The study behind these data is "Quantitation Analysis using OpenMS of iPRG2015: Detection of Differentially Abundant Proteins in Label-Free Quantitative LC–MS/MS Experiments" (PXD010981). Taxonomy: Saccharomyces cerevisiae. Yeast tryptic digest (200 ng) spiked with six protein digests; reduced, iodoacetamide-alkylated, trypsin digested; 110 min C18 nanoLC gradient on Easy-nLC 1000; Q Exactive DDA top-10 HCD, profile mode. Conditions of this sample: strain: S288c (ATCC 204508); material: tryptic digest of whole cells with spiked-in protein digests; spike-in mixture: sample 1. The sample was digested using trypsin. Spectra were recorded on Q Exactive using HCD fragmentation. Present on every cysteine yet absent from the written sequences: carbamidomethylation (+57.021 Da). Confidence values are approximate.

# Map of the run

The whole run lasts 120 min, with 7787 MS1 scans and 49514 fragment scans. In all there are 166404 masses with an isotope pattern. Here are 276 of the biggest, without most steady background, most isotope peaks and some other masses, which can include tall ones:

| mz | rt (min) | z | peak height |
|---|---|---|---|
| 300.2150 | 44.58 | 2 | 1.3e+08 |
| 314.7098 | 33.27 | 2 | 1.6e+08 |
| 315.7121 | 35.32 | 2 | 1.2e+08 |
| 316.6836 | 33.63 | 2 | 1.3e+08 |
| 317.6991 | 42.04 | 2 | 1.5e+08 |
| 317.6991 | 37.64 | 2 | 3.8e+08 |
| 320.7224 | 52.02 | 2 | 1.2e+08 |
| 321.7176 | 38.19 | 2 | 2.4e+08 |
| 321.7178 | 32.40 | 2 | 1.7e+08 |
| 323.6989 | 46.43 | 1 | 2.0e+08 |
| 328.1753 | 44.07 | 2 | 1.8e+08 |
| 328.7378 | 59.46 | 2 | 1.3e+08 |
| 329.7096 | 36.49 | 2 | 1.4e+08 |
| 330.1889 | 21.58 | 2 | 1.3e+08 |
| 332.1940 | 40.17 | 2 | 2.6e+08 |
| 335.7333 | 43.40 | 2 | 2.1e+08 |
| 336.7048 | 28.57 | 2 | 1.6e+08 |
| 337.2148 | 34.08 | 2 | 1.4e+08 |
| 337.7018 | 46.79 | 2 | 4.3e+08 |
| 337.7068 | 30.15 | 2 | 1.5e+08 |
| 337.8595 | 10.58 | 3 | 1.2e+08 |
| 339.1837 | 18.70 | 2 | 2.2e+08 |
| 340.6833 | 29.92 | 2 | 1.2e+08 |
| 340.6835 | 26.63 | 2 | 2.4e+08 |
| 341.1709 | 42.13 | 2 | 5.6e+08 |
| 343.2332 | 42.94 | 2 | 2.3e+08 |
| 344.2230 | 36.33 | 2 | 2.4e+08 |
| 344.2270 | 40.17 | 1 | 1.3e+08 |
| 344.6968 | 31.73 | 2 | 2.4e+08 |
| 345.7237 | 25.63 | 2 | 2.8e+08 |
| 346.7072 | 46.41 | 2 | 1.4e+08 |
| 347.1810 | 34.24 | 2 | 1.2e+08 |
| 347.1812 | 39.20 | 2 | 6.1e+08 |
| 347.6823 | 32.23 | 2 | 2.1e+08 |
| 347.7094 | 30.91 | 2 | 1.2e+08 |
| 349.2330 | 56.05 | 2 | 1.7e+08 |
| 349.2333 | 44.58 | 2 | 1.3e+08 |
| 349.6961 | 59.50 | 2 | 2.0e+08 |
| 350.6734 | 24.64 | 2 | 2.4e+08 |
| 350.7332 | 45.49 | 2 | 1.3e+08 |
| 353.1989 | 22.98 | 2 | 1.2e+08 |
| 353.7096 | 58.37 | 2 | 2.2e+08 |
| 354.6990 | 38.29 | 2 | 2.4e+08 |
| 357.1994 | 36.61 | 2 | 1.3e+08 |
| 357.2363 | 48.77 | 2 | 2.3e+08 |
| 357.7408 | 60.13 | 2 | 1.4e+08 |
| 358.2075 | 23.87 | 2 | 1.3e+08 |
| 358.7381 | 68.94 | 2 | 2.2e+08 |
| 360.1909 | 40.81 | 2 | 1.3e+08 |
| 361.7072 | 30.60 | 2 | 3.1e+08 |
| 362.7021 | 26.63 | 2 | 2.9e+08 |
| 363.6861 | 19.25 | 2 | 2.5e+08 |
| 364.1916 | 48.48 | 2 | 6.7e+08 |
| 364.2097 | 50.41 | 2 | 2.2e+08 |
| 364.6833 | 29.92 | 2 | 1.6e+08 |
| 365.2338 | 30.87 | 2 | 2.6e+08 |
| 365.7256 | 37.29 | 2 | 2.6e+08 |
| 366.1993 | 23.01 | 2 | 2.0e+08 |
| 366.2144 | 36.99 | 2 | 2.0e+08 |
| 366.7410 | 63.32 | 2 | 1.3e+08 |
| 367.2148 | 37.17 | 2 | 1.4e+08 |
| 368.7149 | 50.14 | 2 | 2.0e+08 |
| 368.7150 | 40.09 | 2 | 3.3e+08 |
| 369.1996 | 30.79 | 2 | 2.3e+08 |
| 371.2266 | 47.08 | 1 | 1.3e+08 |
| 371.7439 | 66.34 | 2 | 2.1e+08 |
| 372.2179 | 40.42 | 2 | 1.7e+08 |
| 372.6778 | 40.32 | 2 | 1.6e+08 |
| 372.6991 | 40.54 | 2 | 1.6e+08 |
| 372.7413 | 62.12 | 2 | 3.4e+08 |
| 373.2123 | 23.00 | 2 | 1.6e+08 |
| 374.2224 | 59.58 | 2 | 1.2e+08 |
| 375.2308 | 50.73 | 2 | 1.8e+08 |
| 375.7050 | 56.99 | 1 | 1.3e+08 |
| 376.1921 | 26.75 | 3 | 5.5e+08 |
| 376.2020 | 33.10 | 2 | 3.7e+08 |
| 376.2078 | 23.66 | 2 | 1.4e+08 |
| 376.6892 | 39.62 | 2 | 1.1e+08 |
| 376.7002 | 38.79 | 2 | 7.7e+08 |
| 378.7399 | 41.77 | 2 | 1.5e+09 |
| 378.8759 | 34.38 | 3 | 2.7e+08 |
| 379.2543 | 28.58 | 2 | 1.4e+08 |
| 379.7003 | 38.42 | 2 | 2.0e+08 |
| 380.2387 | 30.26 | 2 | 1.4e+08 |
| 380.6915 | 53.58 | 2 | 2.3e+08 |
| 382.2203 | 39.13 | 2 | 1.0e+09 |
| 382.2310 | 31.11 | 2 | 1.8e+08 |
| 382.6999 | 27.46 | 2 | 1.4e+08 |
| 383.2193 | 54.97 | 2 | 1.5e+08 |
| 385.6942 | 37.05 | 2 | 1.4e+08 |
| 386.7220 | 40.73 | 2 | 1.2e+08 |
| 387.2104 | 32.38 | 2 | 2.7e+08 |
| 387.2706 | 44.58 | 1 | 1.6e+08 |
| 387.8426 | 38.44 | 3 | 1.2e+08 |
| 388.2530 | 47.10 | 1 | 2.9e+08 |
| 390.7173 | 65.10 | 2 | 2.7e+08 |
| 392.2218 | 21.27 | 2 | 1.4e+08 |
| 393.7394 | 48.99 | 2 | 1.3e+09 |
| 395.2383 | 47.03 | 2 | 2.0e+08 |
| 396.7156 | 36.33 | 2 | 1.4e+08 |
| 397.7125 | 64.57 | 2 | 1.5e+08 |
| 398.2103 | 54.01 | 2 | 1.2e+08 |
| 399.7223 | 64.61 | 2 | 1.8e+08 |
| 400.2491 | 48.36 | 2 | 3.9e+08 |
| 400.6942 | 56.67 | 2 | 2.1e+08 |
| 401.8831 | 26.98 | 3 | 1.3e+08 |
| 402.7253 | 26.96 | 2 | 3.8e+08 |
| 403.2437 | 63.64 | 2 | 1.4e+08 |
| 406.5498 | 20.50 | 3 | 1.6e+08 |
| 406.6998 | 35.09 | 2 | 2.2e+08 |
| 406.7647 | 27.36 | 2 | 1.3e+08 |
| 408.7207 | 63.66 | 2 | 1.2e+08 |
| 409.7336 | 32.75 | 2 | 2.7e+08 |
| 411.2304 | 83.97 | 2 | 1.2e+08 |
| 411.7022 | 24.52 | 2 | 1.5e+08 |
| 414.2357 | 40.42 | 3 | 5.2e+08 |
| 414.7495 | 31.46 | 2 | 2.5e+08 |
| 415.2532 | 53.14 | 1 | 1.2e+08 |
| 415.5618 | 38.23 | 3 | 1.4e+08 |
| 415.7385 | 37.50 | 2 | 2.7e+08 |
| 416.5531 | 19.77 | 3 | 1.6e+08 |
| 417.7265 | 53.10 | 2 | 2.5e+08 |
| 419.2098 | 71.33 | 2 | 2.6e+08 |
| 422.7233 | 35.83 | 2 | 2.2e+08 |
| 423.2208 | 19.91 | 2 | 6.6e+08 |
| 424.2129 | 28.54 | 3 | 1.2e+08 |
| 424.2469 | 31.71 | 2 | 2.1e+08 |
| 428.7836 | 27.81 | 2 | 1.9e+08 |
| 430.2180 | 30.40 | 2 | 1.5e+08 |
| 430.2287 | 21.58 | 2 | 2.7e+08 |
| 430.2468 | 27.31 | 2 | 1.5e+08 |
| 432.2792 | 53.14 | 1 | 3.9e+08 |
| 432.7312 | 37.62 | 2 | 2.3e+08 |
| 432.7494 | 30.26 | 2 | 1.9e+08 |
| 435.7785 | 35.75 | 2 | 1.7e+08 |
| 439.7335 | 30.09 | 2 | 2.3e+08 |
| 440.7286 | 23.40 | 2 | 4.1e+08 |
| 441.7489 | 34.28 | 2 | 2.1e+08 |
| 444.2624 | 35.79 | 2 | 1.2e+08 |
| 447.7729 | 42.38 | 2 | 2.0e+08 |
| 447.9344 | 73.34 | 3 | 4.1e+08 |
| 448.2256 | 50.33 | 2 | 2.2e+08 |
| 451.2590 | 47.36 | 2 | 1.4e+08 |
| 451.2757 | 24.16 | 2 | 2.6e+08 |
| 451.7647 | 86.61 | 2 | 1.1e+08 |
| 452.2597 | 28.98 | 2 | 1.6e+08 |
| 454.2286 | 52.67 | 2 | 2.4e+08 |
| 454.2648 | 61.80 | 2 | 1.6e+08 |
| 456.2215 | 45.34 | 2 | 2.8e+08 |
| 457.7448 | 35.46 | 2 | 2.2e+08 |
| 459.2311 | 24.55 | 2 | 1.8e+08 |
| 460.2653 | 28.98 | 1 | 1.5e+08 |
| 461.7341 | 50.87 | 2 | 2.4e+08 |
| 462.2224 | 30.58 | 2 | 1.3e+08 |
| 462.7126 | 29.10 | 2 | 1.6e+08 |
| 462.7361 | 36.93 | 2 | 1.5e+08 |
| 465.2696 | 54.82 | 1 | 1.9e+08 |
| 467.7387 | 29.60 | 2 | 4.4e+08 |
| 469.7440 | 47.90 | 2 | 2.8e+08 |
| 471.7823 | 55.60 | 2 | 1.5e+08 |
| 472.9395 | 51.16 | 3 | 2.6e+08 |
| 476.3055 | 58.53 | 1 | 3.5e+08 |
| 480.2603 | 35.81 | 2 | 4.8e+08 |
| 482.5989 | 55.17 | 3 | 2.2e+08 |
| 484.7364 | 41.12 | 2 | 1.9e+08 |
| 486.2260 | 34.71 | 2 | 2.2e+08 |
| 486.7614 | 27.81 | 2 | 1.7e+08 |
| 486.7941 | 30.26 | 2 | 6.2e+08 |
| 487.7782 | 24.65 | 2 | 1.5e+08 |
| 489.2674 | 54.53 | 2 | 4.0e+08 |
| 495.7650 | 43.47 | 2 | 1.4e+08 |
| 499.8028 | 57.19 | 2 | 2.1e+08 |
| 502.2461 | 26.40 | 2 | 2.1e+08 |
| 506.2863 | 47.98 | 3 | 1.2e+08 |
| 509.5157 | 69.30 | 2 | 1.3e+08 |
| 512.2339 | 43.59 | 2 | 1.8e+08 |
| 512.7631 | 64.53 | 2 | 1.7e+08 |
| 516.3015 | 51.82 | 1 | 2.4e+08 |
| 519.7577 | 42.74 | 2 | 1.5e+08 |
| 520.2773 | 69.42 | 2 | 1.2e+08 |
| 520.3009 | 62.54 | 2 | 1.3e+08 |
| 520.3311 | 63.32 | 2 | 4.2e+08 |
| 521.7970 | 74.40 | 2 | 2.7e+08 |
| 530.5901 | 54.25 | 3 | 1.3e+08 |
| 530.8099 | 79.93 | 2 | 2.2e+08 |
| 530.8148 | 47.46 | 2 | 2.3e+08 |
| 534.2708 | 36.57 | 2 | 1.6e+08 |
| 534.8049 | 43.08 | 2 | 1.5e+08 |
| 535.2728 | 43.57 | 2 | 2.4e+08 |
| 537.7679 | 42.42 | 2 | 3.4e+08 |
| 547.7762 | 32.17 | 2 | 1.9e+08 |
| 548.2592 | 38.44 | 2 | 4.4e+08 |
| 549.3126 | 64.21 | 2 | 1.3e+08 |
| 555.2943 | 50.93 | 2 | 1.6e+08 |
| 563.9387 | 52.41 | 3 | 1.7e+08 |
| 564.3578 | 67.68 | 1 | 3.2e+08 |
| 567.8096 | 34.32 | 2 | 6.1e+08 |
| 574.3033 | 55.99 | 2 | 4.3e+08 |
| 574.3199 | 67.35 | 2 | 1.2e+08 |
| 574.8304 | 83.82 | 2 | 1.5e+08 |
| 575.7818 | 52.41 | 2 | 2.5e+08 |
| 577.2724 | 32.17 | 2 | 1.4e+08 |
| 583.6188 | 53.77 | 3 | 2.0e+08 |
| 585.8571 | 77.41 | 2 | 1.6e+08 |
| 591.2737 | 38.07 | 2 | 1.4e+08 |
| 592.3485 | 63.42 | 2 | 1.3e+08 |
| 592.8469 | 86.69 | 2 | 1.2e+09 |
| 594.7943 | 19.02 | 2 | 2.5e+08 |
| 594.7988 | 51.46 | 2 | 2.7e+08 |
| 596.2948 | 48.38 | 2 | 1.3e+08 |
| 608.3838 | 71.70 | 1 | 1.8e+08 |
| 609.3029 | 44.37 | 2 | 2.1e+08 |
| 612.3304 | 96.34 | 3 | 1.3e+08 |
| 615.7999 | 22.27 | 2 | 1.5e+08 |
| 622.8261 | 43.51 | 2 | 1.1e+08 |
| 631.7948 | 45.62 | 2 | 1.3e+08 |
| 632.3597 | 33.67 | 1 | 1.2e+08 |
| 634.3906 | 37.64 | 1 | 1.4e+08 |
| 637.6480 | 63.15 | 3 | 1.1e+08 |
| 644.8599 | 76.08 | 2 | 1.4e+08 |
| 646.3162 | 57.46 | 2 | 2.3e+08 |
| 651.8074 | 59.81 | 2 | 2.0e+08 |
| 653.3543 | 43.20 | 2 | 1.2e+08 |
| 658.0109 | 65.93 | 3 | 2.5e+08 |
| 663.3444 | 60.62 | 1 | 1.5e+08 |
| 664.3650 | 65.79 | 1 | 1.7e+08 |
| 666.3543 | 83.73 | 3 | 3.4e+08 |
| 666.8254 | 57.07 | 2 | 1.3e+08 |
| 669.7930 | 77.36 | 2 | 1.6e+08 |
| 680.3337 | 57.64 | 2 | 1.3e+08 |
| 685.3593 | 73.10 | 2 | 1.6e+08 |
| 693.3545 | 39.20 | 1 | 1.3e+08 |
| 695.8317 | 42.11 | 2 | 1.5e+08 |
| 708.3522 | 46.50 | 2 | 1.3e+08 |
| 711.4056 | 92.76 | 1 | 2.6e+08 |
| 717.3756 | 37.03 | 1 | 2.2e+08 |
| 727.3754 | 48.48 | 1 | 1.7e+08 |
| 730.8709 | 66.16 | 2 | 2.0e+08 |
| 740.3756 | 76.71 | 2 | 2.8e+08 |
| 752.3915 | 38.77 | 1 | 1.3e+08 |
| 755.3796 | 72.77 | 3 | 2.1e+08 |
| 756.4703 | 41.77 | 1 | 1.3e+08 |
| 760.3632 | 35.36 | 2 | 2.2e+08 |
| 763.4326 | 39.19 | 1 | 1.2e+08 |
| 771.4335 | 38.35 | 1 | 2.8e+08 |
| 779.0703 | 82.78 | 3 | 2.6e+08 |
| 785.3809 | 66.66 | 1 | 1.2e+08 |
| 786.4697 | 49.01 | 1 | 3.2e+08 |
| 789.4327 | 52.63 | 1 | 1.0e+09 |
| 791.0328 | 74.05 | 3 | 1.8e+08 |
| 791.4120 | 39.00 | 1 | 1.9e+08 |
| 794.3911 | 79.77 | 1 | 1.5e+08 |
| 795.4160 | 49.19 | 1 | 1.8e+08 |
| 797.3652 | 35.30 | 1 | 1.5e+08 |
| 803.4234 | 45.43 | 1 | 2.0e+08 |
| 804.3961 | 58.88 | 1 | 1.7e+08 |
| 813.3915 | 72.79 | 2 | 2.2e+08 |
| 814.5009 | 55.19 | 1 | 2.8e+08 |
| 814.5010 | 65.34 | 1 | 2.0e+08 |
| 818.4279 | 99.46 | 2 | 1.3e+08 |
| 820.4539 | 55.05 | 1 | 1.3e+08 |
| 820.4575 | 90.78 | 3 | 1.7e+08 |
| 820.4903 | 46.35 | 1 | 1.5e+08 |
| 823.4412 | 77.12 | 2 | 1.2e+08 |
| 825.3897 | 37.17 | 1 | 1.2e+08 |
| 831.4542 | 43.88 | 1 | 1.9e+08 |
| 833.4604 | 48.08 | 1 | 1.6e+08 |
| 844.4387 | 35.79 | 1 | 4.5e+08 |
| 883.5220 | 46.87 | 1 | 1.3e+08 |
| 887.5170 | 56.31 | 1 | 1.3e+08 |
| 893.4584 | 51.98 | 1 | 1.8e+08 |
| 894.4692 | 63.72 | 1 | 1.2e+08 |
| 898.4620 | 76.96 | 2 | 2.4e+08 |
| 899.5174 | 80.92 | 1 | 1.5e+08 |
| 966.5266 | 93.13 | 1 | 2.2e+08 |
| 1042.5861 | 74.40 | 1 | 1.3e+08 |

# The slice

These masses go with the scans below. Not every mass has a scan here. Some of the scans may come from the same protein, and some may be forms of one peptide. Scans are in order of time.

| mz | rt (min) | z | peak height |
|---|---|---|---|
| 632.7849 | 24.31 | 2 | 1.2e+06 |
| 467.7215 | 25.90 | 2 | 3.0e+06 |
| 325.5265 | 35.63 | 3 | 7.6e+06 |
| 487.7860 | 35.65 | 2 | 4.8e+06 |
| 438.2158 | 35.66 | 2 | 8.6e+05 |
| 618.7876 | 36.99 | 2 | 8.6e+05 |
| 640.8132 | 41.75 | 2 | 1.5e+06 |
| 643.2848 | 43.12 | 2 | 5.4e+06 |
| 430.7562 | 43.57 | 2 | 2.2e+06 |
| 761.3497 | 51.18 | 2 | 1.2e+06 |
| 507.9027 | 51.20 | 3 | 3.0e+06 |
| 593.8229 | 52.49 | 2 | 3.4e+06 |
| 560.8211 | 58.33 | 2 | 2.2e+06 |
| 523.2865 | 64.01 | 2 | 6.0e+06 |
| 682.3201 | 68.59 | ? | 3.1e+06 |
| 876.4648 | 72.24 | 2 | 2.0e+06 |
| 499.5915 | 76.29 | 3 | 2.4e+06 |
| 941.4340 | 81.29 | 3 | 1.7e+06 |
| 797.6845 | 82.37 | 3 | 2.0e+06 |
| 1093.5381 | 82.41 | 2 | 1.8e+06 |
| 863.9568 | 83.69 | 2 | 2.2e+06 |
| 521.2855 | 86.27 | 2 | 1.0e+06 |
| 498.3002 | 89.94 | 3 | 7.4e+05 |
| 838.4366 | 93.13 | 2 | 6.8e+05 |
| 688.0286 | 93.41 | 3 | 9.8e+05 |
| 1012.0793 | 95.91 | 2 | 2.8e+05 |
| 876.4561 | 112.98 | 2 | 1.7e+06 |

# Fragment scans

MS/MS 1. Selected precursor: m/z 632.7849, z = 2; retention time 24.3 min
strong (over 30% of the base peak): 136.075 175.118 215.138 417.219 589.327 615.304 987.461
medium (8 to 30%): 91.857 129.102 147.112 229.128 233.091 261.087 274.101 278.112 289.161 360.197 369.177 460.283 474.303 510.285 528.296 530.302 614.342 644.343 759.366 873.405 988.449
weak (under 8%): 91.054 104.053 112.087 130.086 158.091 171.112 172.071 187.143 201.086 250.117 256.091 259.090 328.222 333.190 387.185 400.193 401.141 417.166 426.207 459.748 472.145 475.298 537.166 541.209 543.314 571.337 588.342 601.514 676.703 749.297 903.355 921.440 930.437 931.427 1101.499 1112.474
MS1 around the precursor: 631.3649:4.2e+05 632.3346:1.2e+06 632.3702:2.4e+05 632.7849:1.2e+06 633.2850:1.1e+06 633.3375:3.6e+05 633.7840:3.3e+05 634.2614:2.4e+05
Ion assignments: 175.118 = y1 +R, 289.161 = y2 +N, 360.197 = y3 +A, 417.219 = y4 +G, 530.302 = y5 +I, 644.343 = y6 +N, 759.366 = y7 +D, 873.405 = y8 +N, 930.437 = y9 +G, 987.461 = y10 +G, 1101.499 = y11 +N, 278.112 = b2 +YN, 158.091 = y1-NH3, 400.193 = y4-NH3, 261.087 = b2-NH3, 250.117 = a2, 171.112 = internal IG, 172.071 = internal NG, 401.141 = internal GNDN, 112.087 = Imm-R-NH3, 136.075 = Imm-Y
Candidate peptides:
1. YNGGNDNIGANR	0.99
From: Small nuclear ribonucleoprotein-associated protein B (SMB1, P40018)

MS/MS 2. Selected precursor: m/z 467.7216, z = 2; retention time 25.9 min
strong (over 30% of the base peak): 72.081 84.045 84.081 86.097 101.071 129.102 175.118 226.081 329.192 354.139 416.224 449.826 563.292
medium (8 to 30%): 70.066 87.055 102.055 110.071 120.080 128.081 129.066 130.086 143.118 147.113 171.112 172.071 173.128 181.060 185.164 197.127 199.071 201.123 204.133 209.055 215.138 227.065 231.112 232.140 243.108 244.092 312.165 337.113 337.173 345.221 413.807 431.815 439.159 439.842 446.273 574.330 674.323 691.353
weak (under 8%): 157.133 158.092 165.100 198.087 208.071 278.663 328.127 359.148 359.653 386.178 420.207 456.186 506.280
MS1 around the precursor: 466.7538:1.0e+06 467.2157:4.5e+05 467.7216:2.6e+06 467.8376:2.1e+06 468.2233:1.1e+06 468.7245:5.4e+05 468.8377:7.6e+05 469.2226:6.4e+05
Ion assignments: 175.118 = y1 +R, 232.140 = y2 +G, 329.192 = y3 +P, 416.224 = y4 +S, 563.292 = y5 +F, 691.353 = y6 +Q, 244.092 = b2 +EN, 158.092 = y1-NH3, 312.165 = y3-NH3, 674.323 = y6-NH3, 337.173 = y6-H2O^2, 226.081 = b2-H2O, 227.065 = b2-NH3, 354.139 = b3-H2O, 102.055 = a1, 243.108 = internal NQ, 70.066 = Imm-P, 84.045 = Imm-E-H2O, 87.055 = Imm-N, 101.071 = Imm-Q, 120.080 = Imm-F
Candidate peptides:
1. ENQFSPGR	0.99
From: ER membrane protein complex subunit 1 (EMC1, P25574)

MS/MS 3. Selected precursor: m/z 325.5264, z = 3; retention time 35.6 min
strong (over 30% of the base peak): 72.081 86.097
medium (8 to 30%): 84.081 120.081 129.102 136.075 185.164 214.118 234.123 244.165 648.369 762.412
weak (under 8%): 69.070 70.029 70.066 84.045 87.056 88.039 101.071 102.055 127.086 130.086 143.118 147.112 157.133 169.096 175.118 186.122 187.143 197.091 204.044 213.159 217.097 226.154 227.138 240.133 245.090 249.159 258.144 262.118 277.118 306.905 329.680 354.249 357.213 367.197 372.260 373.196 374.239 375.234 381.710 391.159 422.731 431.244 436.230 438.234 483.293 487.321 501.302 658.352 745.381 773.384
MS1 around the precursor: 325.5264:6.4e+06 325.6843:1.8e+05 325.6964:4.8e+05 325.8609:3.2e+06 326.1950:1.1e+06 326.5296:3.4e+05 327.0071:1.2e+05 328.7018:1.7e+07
Ion assignments: 147.112 = y1 +K, 244.165 = y2 +P, 372.260 = y3 +K, 501.302 = y4 +E, 648.369 = y5 +F, 762.412 = y6 +N, 381.710 = y6^2, 431.244 = y7^2 +V, 213.159 = b2 +IV, 129.102 = y1-H2O, 130.086 = y1-NH3, 226.154 = y2-H2O, 227.138 = y2-NH3, 354.249 = y3-H2O, 483.293 = y4-H2O, 745.381 = y6-NH3, 373.196 = y6-NH3^2, 422.731 = y7-NH3^2, 185.164 = a2, 186.122 = internal VN-CO, 214.118 = internal VN, 234.123 = internal NF-CO, 240.133 = internal EK-H2O, 258.144 = internal EK, 262.118 = internal NF, 277.118 = internal FE, 391.159 = internal NFE, 70.066 = Imm-P, 72.081 = Imm-V, 84.045 = Imm-E-H2O, 84.081 = Imm-K-NH3, 86.097 = Imm-L/I, 87.056 = Imm-N, 102.055 = Imm-E, 120.081 = Imm-F
Candidate peptides:
1. IVNFEKPK	0.99
From: 26S proteasome regulatory subunit RPN5 (RPN5, Q12250)

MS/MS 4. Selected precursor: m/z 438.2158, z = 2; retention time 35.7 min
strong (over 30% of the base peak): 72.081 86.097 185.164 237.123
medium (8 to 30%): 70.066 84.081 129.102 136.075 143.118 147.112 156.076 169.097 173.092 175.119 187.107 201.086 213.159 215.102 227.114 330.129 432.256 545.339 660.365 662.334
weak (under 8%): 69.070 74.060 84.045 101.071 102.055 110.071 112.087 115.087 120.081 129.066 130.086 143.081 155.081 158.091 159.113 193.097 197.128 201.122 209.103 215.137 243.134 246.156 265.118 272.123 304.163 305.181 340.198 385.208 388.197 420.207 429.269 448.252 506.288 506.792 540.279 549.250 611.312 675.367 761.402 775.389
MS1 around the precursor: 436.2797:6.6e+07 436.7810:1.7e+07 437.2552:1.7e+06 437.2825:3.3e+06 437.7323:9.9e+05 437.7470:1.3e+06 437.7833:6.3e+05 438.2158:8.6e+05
Ion assignments: none made
Candidate peptides: unassigned
Several fragments fit a peptide of similar m/z: IVLEDGTK (2+), giving 147.112 = y1, 213.159 = b2, 305.181 = y3, 420.207 = y4, 549.250 = y5, 662.334 = y6, 761.402 = y7

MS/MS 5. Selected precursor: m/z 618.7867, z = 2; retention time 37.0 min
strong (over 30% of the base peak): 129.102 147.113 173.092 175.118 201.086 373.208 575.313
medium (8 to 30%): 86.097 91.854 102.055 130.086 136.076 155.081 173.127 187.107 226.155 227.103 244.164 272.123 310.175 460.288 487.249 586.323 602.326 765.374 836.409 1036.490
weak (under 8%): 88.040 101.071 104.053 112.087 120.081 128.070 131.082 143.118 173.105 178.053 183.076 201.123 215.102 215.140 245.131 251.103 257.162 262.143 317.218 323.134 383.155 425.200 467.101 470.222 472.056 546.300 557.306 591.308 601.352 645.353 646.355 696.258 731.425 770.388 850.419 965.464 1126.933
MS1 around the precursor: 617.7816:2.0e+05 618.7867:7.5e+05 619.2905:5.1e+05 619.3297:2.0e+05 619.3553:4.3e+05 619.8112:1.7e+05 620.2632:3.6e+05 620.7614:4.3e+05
Ion assignments: none made
Candidate peptides: no peptide assigned

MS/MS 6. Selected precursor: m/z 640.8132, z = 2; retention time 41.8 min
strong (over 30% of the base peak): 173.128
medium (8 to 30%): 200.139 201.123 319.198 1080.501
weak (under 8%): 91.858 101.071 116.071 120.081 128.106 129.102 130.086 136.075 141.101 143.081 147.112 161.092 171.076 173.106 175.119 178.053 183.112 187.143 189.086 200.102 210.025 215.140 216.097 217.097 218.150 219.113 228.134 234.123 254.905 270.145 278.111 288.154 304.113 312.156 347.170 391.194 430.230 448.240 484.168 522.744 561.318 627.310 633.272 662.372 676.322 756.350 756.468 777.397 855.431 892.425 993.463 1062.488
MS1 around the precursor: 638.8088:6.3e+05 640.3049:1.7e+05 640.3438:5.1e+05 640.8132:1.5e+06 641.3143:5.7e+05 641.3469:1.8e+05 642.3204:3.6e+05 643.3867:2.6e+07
Ion assignments: 147.112 = y1 +K, 218.150 = y2 +A, 319.198 = y3 +T, 448.240 = y4 +E, 561.318 = y5 +L, 662.372 = y6 +T, 777.397 = y7 +D, 892.425 = y8 +D, 993.463 = y9 +T, 1080.501 = y10 +S, 201.123 = b2 +SI, 288.154 = b3 +S, 129.102 = y1-H2O, 130.086 = y1-NH3, 200.139 = y2-H2O, 430.230 = y4-H2O, 1062.488 = y10-H2O, 183.112 = b2-H2O, 270.145 = b3-H2O, 173.128 = a2, 161.092 = internal ST-CO, 171.076 = internal ST-H2O, 187.143 = internal TL-CO, 189.086 = internal ST, 215.140 = internal TL, 304.113 = internal STD
Candidate peptides:
1. SISTDDTLETAK	0.99
From: Chitin synthase 1 (CHS1, P08004)

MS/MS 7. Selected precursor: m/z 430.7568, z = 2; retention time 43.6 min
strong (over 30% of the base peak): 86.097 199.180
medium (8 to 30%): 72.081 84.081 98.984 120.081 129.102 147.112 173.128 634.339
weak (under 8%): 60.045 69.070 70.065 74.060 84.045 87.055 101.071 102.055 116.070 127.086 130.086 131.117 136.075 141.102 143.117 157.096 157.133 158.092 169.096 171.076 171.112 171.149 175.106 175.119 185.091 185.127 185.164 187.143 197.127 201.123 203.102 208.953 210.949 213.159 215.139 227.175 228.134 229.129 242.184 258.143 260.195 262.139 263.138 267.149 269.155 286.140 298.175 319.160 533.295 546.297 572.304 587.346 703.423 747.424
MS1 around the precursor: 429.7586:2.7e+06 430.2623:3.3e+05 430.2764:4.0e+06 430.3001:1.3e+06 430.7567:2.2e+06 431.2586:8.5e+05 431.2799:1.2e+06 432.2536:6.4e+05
Ion assignments: 147.112 = y1 +K, 262.139 = y2 +D, 319.160 = y3 +G, 533.295 = y5 +TI, 267.149 = y5^2, 634.339 = y6 +T, 747.424 = y7 +I, 227.175 = b2 +LI, 129.102 = y1-H2O, 130.086 = y1-NH3, 258.143 = y5-H2O^2, 199.180 = a2, 143.117 = internal IG-CO, 171.112 = internal IG, 175.106 = internal TT-CO, 185.091 = internal TT-H2O, 187.143 = internal IT-CO, 197.127 = internal IT-H2O, 203.102 = internal TT, 215.139 = internal IT, 286.140 = internal IGD, 74.060 = Imm-T, 84.081 = Imm-K-NH3, 86.097 = Imm-L/I
Candidate peptides:
1. LITTIGDK	0.85
From: 60S ribosomal subunit assembly/export protein LOC1 (LOC1, P43586)

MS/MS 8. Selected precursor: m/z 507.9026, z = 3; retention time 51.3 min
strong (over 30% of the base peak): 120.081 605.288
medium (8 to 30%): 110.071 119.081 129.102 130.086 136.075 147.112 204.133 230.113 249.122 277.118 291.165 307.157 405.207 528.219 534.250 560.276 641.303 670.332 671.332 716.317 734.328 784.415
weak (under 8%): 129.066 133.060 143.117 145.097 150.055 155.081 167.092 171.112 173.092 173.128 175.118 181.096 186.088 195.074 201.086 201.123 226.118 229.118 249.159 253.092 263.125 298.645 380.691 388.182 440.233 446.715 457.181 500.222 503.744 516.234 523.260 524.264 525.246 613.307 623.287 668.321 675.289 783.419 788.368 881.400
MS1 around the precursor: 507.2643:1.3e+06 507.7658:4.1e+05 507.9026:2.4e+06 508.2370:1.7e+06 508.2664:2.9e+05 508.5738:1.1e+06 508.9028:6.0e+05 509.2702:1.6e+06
Ion assignments: 147.112 = y1 +K, 204.133 = y2 +G, 291.165 = y3 +S, 405.207 = y4 +N, 534.250 = y5 +E, 605.288 = y6 +A, 734.328 = y7 +E, 881.400 = y8 +F, 457.181 = b4, 528.219 = b5 +A, 641.303 = b6 +I, 788.368 = b7 +F, 129.102 = y1-H2O, 130.086 = y1-NH3, 388.182 = y4-NH3, 516.234 = y5-H2O, 716.317 = y7-H2O, 623.287 = b6-H2O, 500.222 = a5, 613.307 = a6, 173.092 = internal EA-CO, 201.086 = internal EA, 249.122 = internal FE-CO, 253.092 = internal HD, 277.118 = internal FE, 110.071 = Imm-H, 120.081 = Imm-F
Candidate peptides:
1. FGHDAIFEAENSGK	0.99
From: Ankyrin repeat-containing protein YAR1 (YAR1, P46683)

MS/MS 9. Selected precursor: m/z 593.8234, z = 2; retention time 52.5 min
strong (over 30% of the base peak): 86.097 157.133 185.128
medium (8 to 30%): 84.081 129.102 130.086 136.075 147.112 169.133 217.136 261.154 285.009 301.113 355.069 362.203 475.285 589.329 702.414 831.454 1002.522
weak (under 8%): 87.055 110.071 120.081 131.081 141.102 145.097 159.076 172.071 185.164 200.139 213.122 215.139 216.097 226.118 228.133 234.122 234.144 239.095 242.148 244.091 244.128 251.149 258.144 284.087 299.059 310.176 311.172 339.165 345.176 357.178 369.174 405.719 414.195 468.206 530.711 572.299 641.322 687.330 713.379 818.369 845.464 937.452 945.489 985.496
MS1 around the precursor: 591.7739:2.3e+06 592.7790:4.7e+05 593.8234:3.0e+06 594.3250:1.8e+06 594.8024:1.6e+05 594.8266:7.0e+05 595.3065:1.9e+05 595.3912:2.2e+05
Ion assignments: 147.112 = y1 +K, 261.154 = y2 +N, 362.203 = y3 +T, 475.285 = y4 +I, 589.329 = y5 +N, 702.414 = y6 +I, 831.454 = y7 +E, 945.489 = y8 +N, 1002.522 = y9 +G, 185.128 = b2 +AL, 242.148 = b3 +G, 129.102 = y1-H2O, 130.086 = y1-NH3, 244.128 = y2-NH3, 345.176 = y3-NH3, 572.299 = y5-NH3, 985.496 = y9-NH3, 339.165 = b4-NH3, 468.206 = b5-NH3, 157.133 = a2, 172.071 = internal GN, 200.139 = internal IN-CO, 215.139 = internal IT, 216.097 = internal TN, 228.133 = internal IN, 244.091 = internal NE, 301.113 = internal GNE, 357.178 = internal NEI, 414.195 = internal LGNE, 84.081 = Imm-K-NH3, 86.097 = Imm-L/I, 87.055 = Imm-N
Candidate peptides:
1. ALGNEINITNK	0.99
From: Ribosome production factor 1 (RPF1, P38805)

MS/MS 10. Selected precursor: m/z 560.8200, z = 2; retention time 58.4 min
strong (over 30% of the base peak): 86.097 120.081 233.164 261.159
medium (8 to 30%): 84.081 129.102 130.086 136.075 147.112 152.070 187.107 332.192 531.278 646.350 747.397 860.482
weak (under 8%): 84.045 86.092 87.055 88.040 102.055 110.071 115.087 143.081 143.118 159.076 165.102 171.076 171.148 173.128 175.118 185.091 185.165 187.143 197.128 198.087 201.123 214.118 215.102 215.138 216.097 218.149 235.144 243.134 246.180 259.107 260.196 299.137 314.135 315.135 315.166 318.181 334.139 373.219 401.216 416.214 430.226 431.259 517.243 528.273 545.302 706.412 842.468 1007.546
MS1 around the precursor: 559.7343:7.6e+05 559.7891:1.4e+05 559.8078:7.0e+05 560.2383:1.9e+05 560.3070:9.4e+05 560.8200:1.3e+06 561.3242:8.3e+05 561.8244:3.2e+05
Ion assignments: 147.112 = y1 +K, 218.149 = y2 +A, 332.192 = y3 +N, 431.259 = y4 +V, 545.302 = y5 +N, 646.350 = y6 +T, 747.397 = y7 +T, 860.482 = y8 +L, 1007.546 = y9 +F, 261.159 = b2 +IF, 129.102 = y1-H2O, 130.086 = y1-NH3, 201.123 = y2-NH3, 315.166 = y3-NH3, 528.273 = y5-NH3, 842.468 = y8-H2O, 233.164 = a2, 187.143 = internal LT-CO, 197.128 = internal LT-H2O, 198.087 = internal TN-H2O, 214.118 = internal NV, 215.138 = internal LT, 216.097 = internal TN, 416.214 = internal TTNV, 430.226 = internal LTTN, 84.081 = Imm-K-NH3, 86.097 = Imm-L/I, 87.055 = Imm-N, 120.081 = Imm-F
Candidate peptides:
1. IFLTTNVNAK	0.99
From: Ribosome production factor 1 (RPF1, P38805)

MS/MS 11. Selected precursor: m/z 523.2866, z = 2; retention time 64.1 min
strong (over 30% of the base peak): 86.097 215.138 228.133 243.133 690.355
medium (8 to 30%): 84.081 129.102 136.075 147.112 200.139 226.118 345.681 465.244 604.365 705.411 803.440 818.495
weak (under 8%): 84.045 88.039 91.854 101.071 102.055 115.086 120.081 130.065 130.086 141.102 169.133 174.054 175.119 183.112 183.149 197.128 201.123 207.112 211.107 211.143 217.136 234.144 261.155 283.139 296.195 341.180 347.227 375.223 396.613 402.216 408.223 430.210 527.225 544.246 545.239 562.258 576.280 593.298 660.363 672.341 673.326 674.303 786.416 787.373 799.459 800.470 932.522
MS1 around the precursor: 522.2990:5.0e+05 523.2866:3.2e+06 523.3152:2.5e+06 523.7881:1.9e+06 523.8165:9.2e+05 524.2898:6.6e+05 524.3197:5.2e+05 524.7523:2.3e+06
Ion assignments: 147.112 = y1 +K, 261.155 = y2 +N, 408.223 = y3 +F, 465.244 = y4 +G, 593.298 = y5 +Q, 690.355 = y6 +P, 345.681 = y6^2, 803.440 = y7 +L, 243.133 = b2 +LE, 129.102 = y1-H2O, 130.086 = y1-NH3, 576.280 = y5-NH3, 673.326 = y6-NH3, 786.416 = y7-NH3, 215.138 = a2, 183.149 = internal LP-CO, 211.143 = internal LP, 226.118 = internal PQ, 283.139 = internal PQG, 430.210 = internal PQGF, 544.246 = internal PQGFN, 84.045 = Imm-E-H2O, 84.081 = Imm-K-NH3, 86.097 = Imm-L/I, 101.071 = Imm-Q, 102.055 = Imm-E, 120.081 = Imm-F
Candidate peptides:
1. LELPQGFNK	0.99
From: ER membrane protein complex subunit 1 (EMC1, P25574)

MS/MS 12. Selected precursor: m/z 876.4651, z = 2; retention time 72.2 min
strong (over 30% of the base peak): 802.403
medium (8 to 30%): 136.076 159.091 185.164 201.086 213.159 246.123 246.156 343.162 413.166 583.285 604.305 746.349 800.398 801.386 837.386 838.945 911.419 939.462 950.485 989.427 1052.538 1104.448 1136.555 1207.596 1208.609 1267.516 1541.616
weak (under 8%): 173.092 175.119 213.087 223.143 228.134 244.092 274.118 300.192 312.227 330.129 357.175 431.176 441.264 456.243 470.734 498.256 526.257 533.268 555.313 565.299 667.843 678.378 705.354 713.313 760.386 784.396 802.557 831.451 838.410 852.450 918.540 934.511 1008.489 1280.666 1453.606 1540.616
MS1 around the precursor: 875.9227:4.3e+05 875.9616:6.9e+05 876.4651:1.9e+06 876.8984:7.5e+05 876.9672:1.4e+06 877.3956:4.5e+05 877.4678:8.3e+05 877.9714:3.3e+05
Ion assignments: none made
Candidate peptides: unassigned
Several fragments fit a peptide of similar m/z: AEETIAWLDSNTTATK (2+), giving 201.086 = b2, 330.129 = b3, 431.176 = b4, 950.485 = y9, 1136.555 = y10, 1207.596 = y11

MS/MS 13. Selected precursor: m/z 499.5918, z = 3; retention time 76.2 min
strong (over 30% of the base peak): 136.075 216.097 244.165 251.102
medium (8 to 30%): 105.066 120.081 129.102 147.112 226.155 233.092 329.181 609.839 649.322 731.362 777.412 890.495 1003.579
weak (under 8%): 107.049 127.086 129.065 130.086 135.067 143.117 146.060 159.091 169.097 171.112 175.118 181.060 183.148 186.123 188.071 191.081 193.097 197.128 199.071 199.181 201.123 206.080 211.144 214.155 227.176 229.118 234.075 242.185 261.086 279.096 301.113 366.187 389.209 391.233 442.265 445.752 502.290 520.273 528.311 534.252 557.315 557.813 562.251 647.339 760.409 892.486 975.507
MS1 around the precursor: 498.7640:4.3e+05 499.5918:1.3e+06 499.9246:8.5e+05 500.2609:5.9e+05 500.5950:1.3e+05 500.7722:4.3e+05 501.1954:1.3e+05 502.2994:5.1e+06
Ion assignments: 147.112 = y1 +K, 244.165 = y2 +P, 391.233 = y3 +F, 520.273 = y4 +E, 649.322 = y5 +E, 777.412 = y6 +K, 389.209 = y6^2, 890.495 = y7 +L, 445.752 = y7^2, 1003.579 = y8 +I, 502.290 = y8^2, 609.839 = y10^2 +SQ, 279.096 = b2 +DY, 129.102 = y1-H2O, 130.086 = y1-NH3, 226.155 = y2-H2O, 557.315 = y9-H2O^2, 557.813 = y9-NH3^2, 261.086 = b2-H2O, 251.102 = a2, 199.181 = internal IL-CO, 216.097 = internal SQ, 227.176 = internal IL, 242.185 = internal LK, 329.181 = internal SQI, 442.265 = internal SQIL, 534.252 = internal KEEF, 120.081 = Imm-F, 136.075 = Imm-Y
Candidate peptides:
1. DYSQILKEEFPK	0.99
From: 26S proteasome regulatory subunit RPN5 (RPN5, Q12250)

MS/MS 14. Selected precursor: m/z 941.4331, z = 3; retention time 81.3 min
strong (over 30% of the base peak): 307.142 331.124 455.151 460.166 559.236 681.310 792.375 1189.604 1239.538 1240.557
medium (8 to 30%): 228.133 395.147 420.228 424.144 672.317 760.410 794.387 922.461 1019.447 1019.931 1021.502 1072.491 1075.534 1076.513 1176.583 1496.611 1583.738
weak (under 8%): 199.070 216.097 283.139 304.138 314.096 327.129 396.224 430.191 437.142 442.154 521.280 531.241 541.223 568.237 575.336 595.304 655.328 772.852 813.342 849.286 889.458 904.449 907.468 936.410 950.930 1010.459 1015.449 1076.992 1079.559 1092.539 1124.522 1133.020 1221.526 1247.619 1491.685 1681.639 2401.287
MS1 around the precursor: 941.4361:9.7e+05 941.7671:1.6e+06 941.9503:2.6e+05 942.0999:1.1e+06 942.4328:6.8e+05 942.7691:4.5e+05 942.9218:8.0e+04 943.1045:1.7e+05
Ion assignments: 307.142 = y2 +CK, 420.228 = y3 +L, 521.280 = y4 +T, 681.310 = y5 +C, 794.387 = y6 +I, 907.468 = y7 +L, 1021.502 = y8 +N, 1092.539 = y9 +A, 1189.604 = y10 +P, 595.304 = y10^2, 1583.738 = y13 +PCH, 792.375 = y13^2, 950.930 = y16^2 +SDD, 1019.447 = y17^2 +H, 460.166 = b4, 559.236 = b5 +V, 672.317 = b6 +L, 922.461 = b8 +IH, 1124.522 = b10 +SD, 1239.538 = b11 +D, 1496.611 = b13 +PC, 889.458 = y7-H2O, 1075.534 = y9-NH3, 655.328 = y11-NH3^2, 1010.459 = y17-H2O^2, 199.070 = b2-H2O, 327.129 = b3-H2O, 442.154 = b4-H2O, 541.223 = b5-H2O, 904.449 = b8-H2O, 1221.526 = b11-H2O, 531.241 = a5, 216.097 = internal SQ, 228.133 = internal NL, 283.139 = internal PAN, 331.124 = internal SQD, 395.147 = internal PCH, 396.224 = internal PANL, 430.191 = internal SQDV, 455.151 = internal HSDD
Candidate peptides:
1. (ac)-SSQDVLIHSDDPCHPANLICTLCK	0.99
From: Methylthioribulose-1-phosphate dehydratase (MDE1, P47095)

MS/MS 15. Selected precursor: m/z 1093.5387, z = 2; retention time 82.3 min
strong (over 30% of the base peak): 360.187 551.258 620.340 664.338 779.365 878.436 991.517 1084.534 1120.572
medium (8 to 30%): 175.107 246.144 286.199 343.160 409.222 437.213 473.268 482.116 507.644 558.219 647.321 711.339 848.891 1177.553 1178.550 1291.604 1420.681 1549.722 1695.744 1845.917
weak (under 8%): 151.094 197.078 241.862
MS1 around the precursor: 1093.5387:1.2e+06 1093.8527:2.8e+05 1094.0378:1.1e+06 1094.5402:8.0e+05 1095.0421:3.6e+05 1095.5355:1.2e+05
Ion assignments: none made
Candidate peptides: not identified

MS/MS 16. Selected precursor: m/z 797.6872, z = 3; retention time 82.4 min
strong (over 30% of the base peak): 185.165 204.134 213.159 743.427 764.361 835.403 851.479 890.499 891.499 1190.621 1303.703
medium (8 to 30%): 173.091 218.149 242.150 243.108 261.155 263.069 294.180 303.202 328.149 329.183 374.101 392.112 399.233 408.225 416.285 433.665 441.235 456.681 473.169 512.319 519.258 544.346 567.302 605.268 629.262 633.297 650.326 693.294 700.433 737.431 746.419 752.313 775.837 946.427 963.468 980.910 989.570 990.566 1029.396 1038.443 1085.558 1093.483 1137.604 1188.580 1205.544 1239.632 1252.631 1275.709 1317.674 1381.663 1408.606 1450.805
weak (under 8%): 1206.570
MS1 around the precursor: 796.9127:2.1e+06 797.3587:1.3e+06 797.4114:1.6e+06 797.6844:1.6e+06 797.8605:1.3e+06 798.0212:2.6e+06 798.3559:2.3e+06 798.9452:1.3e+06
Ion assignments: none made
Candidate peptides: no reliable match
Several fragments fit a peptide of similar m/z: VLEDM(ox)VFPTEIVGK (2+), giving 204.134 = y2, 213.159 = b2, 303.202 = y3, 416.285 = y4, 743.427 = y7, 890.499 = y8, 989.570 = y9

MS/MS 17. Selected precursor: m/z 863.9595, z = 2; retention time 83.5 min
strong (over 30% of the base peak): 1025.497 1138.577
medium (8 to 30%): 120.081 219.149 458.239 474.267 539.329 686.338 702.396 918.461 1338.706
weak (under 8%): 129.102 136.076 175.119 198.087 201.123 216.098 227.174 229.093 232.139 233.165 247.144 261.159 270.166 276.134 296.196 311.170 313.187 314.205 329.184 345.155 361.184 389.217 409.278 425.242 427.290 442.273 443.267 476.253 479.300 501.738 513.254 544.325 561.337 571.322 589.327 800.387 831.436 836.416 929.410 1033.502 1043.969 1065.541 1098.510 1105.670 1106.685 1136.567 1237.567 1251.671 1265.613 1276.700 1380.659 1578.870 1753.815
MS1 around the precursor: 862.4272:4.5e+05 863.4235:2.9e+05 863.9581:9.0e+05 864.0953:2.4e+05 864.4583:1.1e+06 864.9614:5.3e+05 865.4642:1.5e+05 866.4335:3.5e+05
Ion assignments: 175.119 = y1 +R, 232.139 = y2 +G, 361.184 = y3 +E, 474.267 = y4 +I, 686.338 = y6 +PD, 800.387 = y7 +N, 1025.497 = y9 +PQ, 513.254 = y9^2, 1138.577 = y10 +L, 1251.671 = y11 +I, 1338.706 = y12 +S, 261.159 = b2 +LF, 389.217 = b3 +Q, 476.253 = b4 +S, 589.327 = b5 +I, 458.239 = b4-H2O, 571.322 = b5-H2O, 233.165 = a2, 561.337 = a5, 198.087 = internal QS-H2O, 201.123 = internal SI, 216.098 = internal QS, 227.174 = internal IL, 276.134 = internal FQ, 296.196 = internal SIL-H2O, 311.170 = internal QSI-H2O, 314.205 = internal SIL, 329.184 = internal QSI, 120.081 = Imm-F
Candidate peptides:
1. LFQSILPQNPDIEGR	0.99
From: Ribosome production factor 1 (RPF1, P38805)

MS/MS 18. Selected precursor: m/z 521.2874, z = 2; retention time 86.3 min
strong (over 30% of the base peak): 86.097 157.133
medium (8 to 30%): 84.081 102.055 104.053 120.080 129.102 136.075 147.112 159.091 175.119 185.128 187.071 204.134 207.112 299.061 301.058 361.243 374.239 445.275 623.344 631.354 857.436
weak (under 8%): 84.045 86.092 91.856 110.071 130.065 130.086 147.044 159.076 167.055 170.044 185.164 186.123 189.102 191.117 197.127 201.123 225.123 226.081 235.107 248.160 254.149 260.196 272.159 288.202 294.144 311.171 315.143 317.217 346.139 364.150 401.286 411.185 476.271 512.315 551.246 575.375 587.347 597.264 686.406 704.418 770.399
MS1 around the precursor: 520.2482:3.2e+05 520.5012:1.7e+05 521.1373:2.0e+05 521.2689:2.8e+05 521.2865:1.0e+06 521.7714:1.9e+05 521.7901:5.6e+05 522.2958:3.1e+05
Ion assignments: 147.112 = y1 +K, 260.196 = y2 +L, 361.243 = y3 +T, 476.271 = y4 +D, 623.344 = y5 +F, 770.399 = y6 +F, 857.436 = y7 +S, 185.128 = b2 +AL, 272.159 = b3 +S, 129.102 = y1-H2O, 130.086 = y1-NH3, 254.149 = b3-H2O, 157.133 = a2, 201.123 = internal LS, 207.112 = internal SF-CO, 235.107 = internal SF, 346.139 = internal FDT-H2O, 364.150 = internal FDT, 84.081 = Imm-K-NH3, 86.097 = Imm-L/I, 120.080 = Imm-F
Candidate peptides:
1. ALSFFDTLK	0.90
From: Methylthioribulose-1-phosphate dehydratase (MDE1, P47095)

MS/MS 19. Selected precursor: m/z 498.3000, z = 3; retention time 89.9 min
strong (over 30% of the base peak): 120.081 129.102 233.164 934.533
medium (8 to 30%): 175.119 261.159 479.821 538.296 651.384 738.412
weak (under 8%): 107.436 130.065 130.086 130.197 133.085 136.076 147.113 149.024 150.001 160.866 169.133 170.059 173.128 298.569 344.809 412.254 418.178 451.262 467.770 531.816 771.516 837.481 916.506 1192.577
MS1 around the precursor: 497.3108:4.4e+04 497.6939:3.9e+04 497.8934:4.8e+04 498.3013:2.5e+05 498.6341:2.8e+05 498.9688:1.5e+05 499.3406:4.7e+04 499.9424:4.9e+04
Ion assignments: 175.119 = y1 +R, 451.262 = y3 +YL, 538.296 = y4 +S, 651.384 = y5 +L, 738.412 = y6 +S, 837.481 = y7 +V, 934.533 = y8 +P, 467.770 = y8^2, 531.816 = y9^2 +K, 261.159 = b2 +FL, 233.164 = a2, 412.254 = internal KPVS, 120.081 = Imm-F, 136.076 = Imm-Y
Candidate peptides:
1. FLGLKPVSLSYLR	0.99
From: Pre-mRNA-splicing factor RSE1 (RSE1, Q04693)

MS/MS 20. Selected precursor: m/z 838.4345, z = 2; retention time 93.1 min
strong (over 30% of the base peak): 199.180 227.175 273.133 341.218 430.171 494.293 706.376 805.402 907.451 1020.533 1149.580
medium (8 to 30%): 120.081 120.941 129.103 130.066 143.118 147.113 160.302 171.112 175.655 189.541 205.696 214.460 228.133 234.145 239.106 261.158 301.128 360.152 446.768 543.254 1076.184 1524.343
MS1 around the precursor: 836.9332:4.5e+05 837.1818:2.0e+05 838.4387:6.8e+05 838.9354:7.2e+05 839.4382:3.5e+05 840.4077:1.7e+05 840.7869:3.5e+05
Ion assignments: 147.113 = y1 +K, 234.145 = y2 +S, 494.293 = y4 +FL, 706.376 = y6 +PD, 907.451 = y8 +SN, 1020.533 = y9 +I, 1149.580 = y10 +E, 227.175 = b2 +II, 341.218 = b3 +N, 129.103 = y1-H2O, 199.180 = a2, 228.133 = internal IN, 261.158 = internal FL, 273.133 = internal NW-CO, 301.128 = internal NW, 360.152 = internal PDF, 430.171 = internal NWE, 543.254 = internal INWE, 120.081 = Imm-F
Candidate peptides:
1. IINWEISNPDFLSK	0.99
From: Mediator of RNA polymerase II transcription subunit 5 (NUT1, P53114)

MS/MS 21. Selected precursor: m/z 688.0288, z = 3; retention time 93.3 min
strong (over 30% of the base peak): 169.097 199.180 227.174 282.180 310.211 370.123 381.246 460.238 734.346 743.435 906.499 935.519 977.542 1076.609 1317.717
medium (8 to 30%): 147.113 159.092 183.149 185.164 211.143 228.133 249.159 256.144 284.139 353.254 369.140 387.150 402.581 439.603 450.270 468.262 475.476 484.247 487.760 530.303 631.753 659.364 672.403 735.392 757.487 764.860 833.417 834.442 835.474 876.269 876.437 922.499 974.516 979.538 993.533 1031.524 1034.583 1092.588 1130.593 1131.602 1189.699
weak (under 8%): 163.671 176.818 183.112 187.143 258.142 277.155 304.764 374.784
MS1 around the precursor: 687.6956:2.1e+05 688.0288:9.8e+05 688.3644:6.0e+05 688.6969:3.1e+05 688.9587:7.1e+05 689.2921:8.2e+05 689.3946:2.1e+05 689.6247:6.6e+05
Ion assignments: 147.113 = y1 +K, 460.238 = y4 +PSE, 735.392 = y6 +FK, 935.519 = y8 +TV, 468.262 = y8^2, 1034.583 = y9 +V, 1317.717 = y11 +PW, 659.364 = y11^2, 227.174 = b2 +II, 258.142 = y2-H2O, 199.180 = a2, 369.140 = internal QEE-H2O, 387.150 = internal QEE, 159.092 = Imm-W
Candidate peptides:
1. IIQEEMPWVTVFKPSEK at M+1	0.99
From: Phosphopantothenoylcysteine decarboxylase subunit VHS3 (VHS3, Q08438)

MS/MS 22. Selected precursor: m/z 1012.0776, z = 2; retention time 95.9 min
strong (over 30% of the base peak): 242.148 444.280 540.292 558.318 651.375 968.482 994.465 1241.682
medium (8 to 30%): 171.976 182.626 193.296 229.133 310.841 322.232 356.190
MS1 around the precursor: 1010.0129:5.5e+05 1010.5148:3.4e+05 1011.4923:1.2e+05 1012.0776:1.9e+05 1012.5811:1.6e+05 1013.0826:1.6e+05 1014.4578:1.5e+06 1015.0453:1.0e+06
Ion assignments: 444.280 = y4, 558.318 = y5 +N, 1241.682 = y11, 242.148 = b2 +LQ, 356.190 = b3 +N, 651.375 = b6-H2O
Candidate peptides:
1. LQNLSILSQQLNLNPSIK	0.90
From: Pre-mRNA-splicing factor RSE1 (RSE1, Q04693)

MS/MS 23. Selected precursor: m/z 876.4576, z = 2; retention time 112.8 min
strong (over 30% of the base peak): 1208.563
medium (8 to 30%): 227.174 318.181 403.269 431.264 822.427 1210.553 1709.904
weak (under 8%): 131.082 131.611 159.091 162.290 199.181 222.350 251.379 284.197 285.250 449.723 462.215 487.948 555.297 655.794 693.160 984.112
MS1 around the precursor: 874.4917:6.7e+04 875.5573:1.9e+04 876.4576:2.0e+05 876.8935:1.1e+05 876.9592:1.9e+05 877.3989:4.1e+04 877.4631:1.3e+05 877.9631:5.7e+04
Ion assignments: 822.427 = y7, 1208.563 = y11, 227.174 = b2 +LL, 284.197 = b3 +G, 431.264 = b4 +F, 199.181 = a2, 403.269 = a4, 318.181 = internal LGF
Candidate peptides:
1. LLGFLPSSDAMAIFNR	0.90
From: Importin subunit beta-3 (PSE1, P32337)

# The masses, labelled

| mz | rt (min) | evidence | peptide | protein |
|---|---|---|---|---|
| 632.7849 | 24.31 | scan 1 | YNGGNDNIGANR | SMB1 |
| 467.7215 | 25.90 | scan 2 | ENQFSPGR | EMC1 |
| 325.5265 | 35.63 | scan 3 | IVNFEKPK | RPN5 |
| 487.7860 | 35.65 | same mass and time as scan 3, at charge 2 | IVNFEKPK | RPN5 |
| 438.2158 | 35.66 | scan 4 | unknown | - |
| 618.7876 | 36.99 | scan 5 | unknown | - |
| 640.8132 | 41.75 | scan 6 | SISTDDTLETAK | CHS1 |
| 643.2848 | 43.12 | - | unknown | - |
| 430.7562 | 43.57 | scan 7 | LITTIGDK | LOC1 |
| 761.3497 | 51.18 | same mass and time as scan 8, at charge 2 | FGHDAIFEAENSGK | YAR1 |
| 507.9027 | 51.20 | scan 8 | FGHDAIFEAENSGK | YAR1 |
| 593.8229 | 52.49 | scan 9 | ALGNEINITNK | RPF1 |
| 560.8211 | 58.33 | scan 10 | IFLTTNVNAK | RPF1 |
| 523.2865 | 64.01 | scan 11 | LELPQGFNK | EMC1 |
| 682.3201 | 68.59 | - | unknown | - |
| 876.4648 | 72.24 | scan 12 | unknown | - |
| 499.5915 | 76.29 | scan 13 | DYSQILKEEFPK | RPN5 |
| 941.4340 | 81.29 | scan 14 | (ac)-SSQDVLIHSDDPCHPANLICTLCK | MDE1 |
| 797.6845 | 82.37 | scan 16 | unknown | - |
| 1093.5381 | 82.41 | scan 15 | unknown | - |
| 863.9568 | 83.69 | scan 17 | LFQSILPQNPDIEGR | RPF1 |
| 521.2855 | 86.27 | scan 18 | ALSFFDTLK | MDE1 |
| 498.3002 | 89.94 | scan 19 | FLGLKPVSLSYLR | RSE1 |
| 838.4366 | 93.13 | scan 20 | IINWEISNPDFLSK | NUT1 |
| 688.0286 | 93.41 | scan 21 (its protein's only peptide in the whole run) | IIQEEMPWVTVFKPSEK at M+1 | VHS3 (rests on one peptide) |
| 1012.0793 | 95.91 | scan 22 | LQNLSILSQQLNLNPSIK | RSE1 |
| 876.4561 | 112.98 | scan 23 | LLGFLPSSDAMAIFNR | PSE1 |

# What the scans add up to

- Scans 2 and 11: 2 peptides of ER membrane protein complex subunit 1 (EMC1, P25574). These scans cover residues 167-175 and 269-276 of its 760 residues.
- Scans 3 and 13: 2 peptides of 26S proteasome regulatory subunit RPN5 (RPN5, Q12250). These scans cover residues 12-23 and 399-406 of its 445 residues.
- Scans 9, 10 and 17: 3 peptides of Ribosome production factor 1 (RPF1, P38805). These scans cover residues 2-12, 95-104 and 213-227 of its 295 residues.
- Scans 14 and 18: 2 peptides of Methylthioribulose-1-phosphate dehydratase (MDE1, P47095). These scans cover residues 2-25 and 149-157 of its 244 residues.
- Scans 19 and 22: 2 peptides of Pre-mRNA-splicing factor RSE1 (RSE1, Q04693). These scans cover residues 472-489 and 769-781 of its 1361 residues.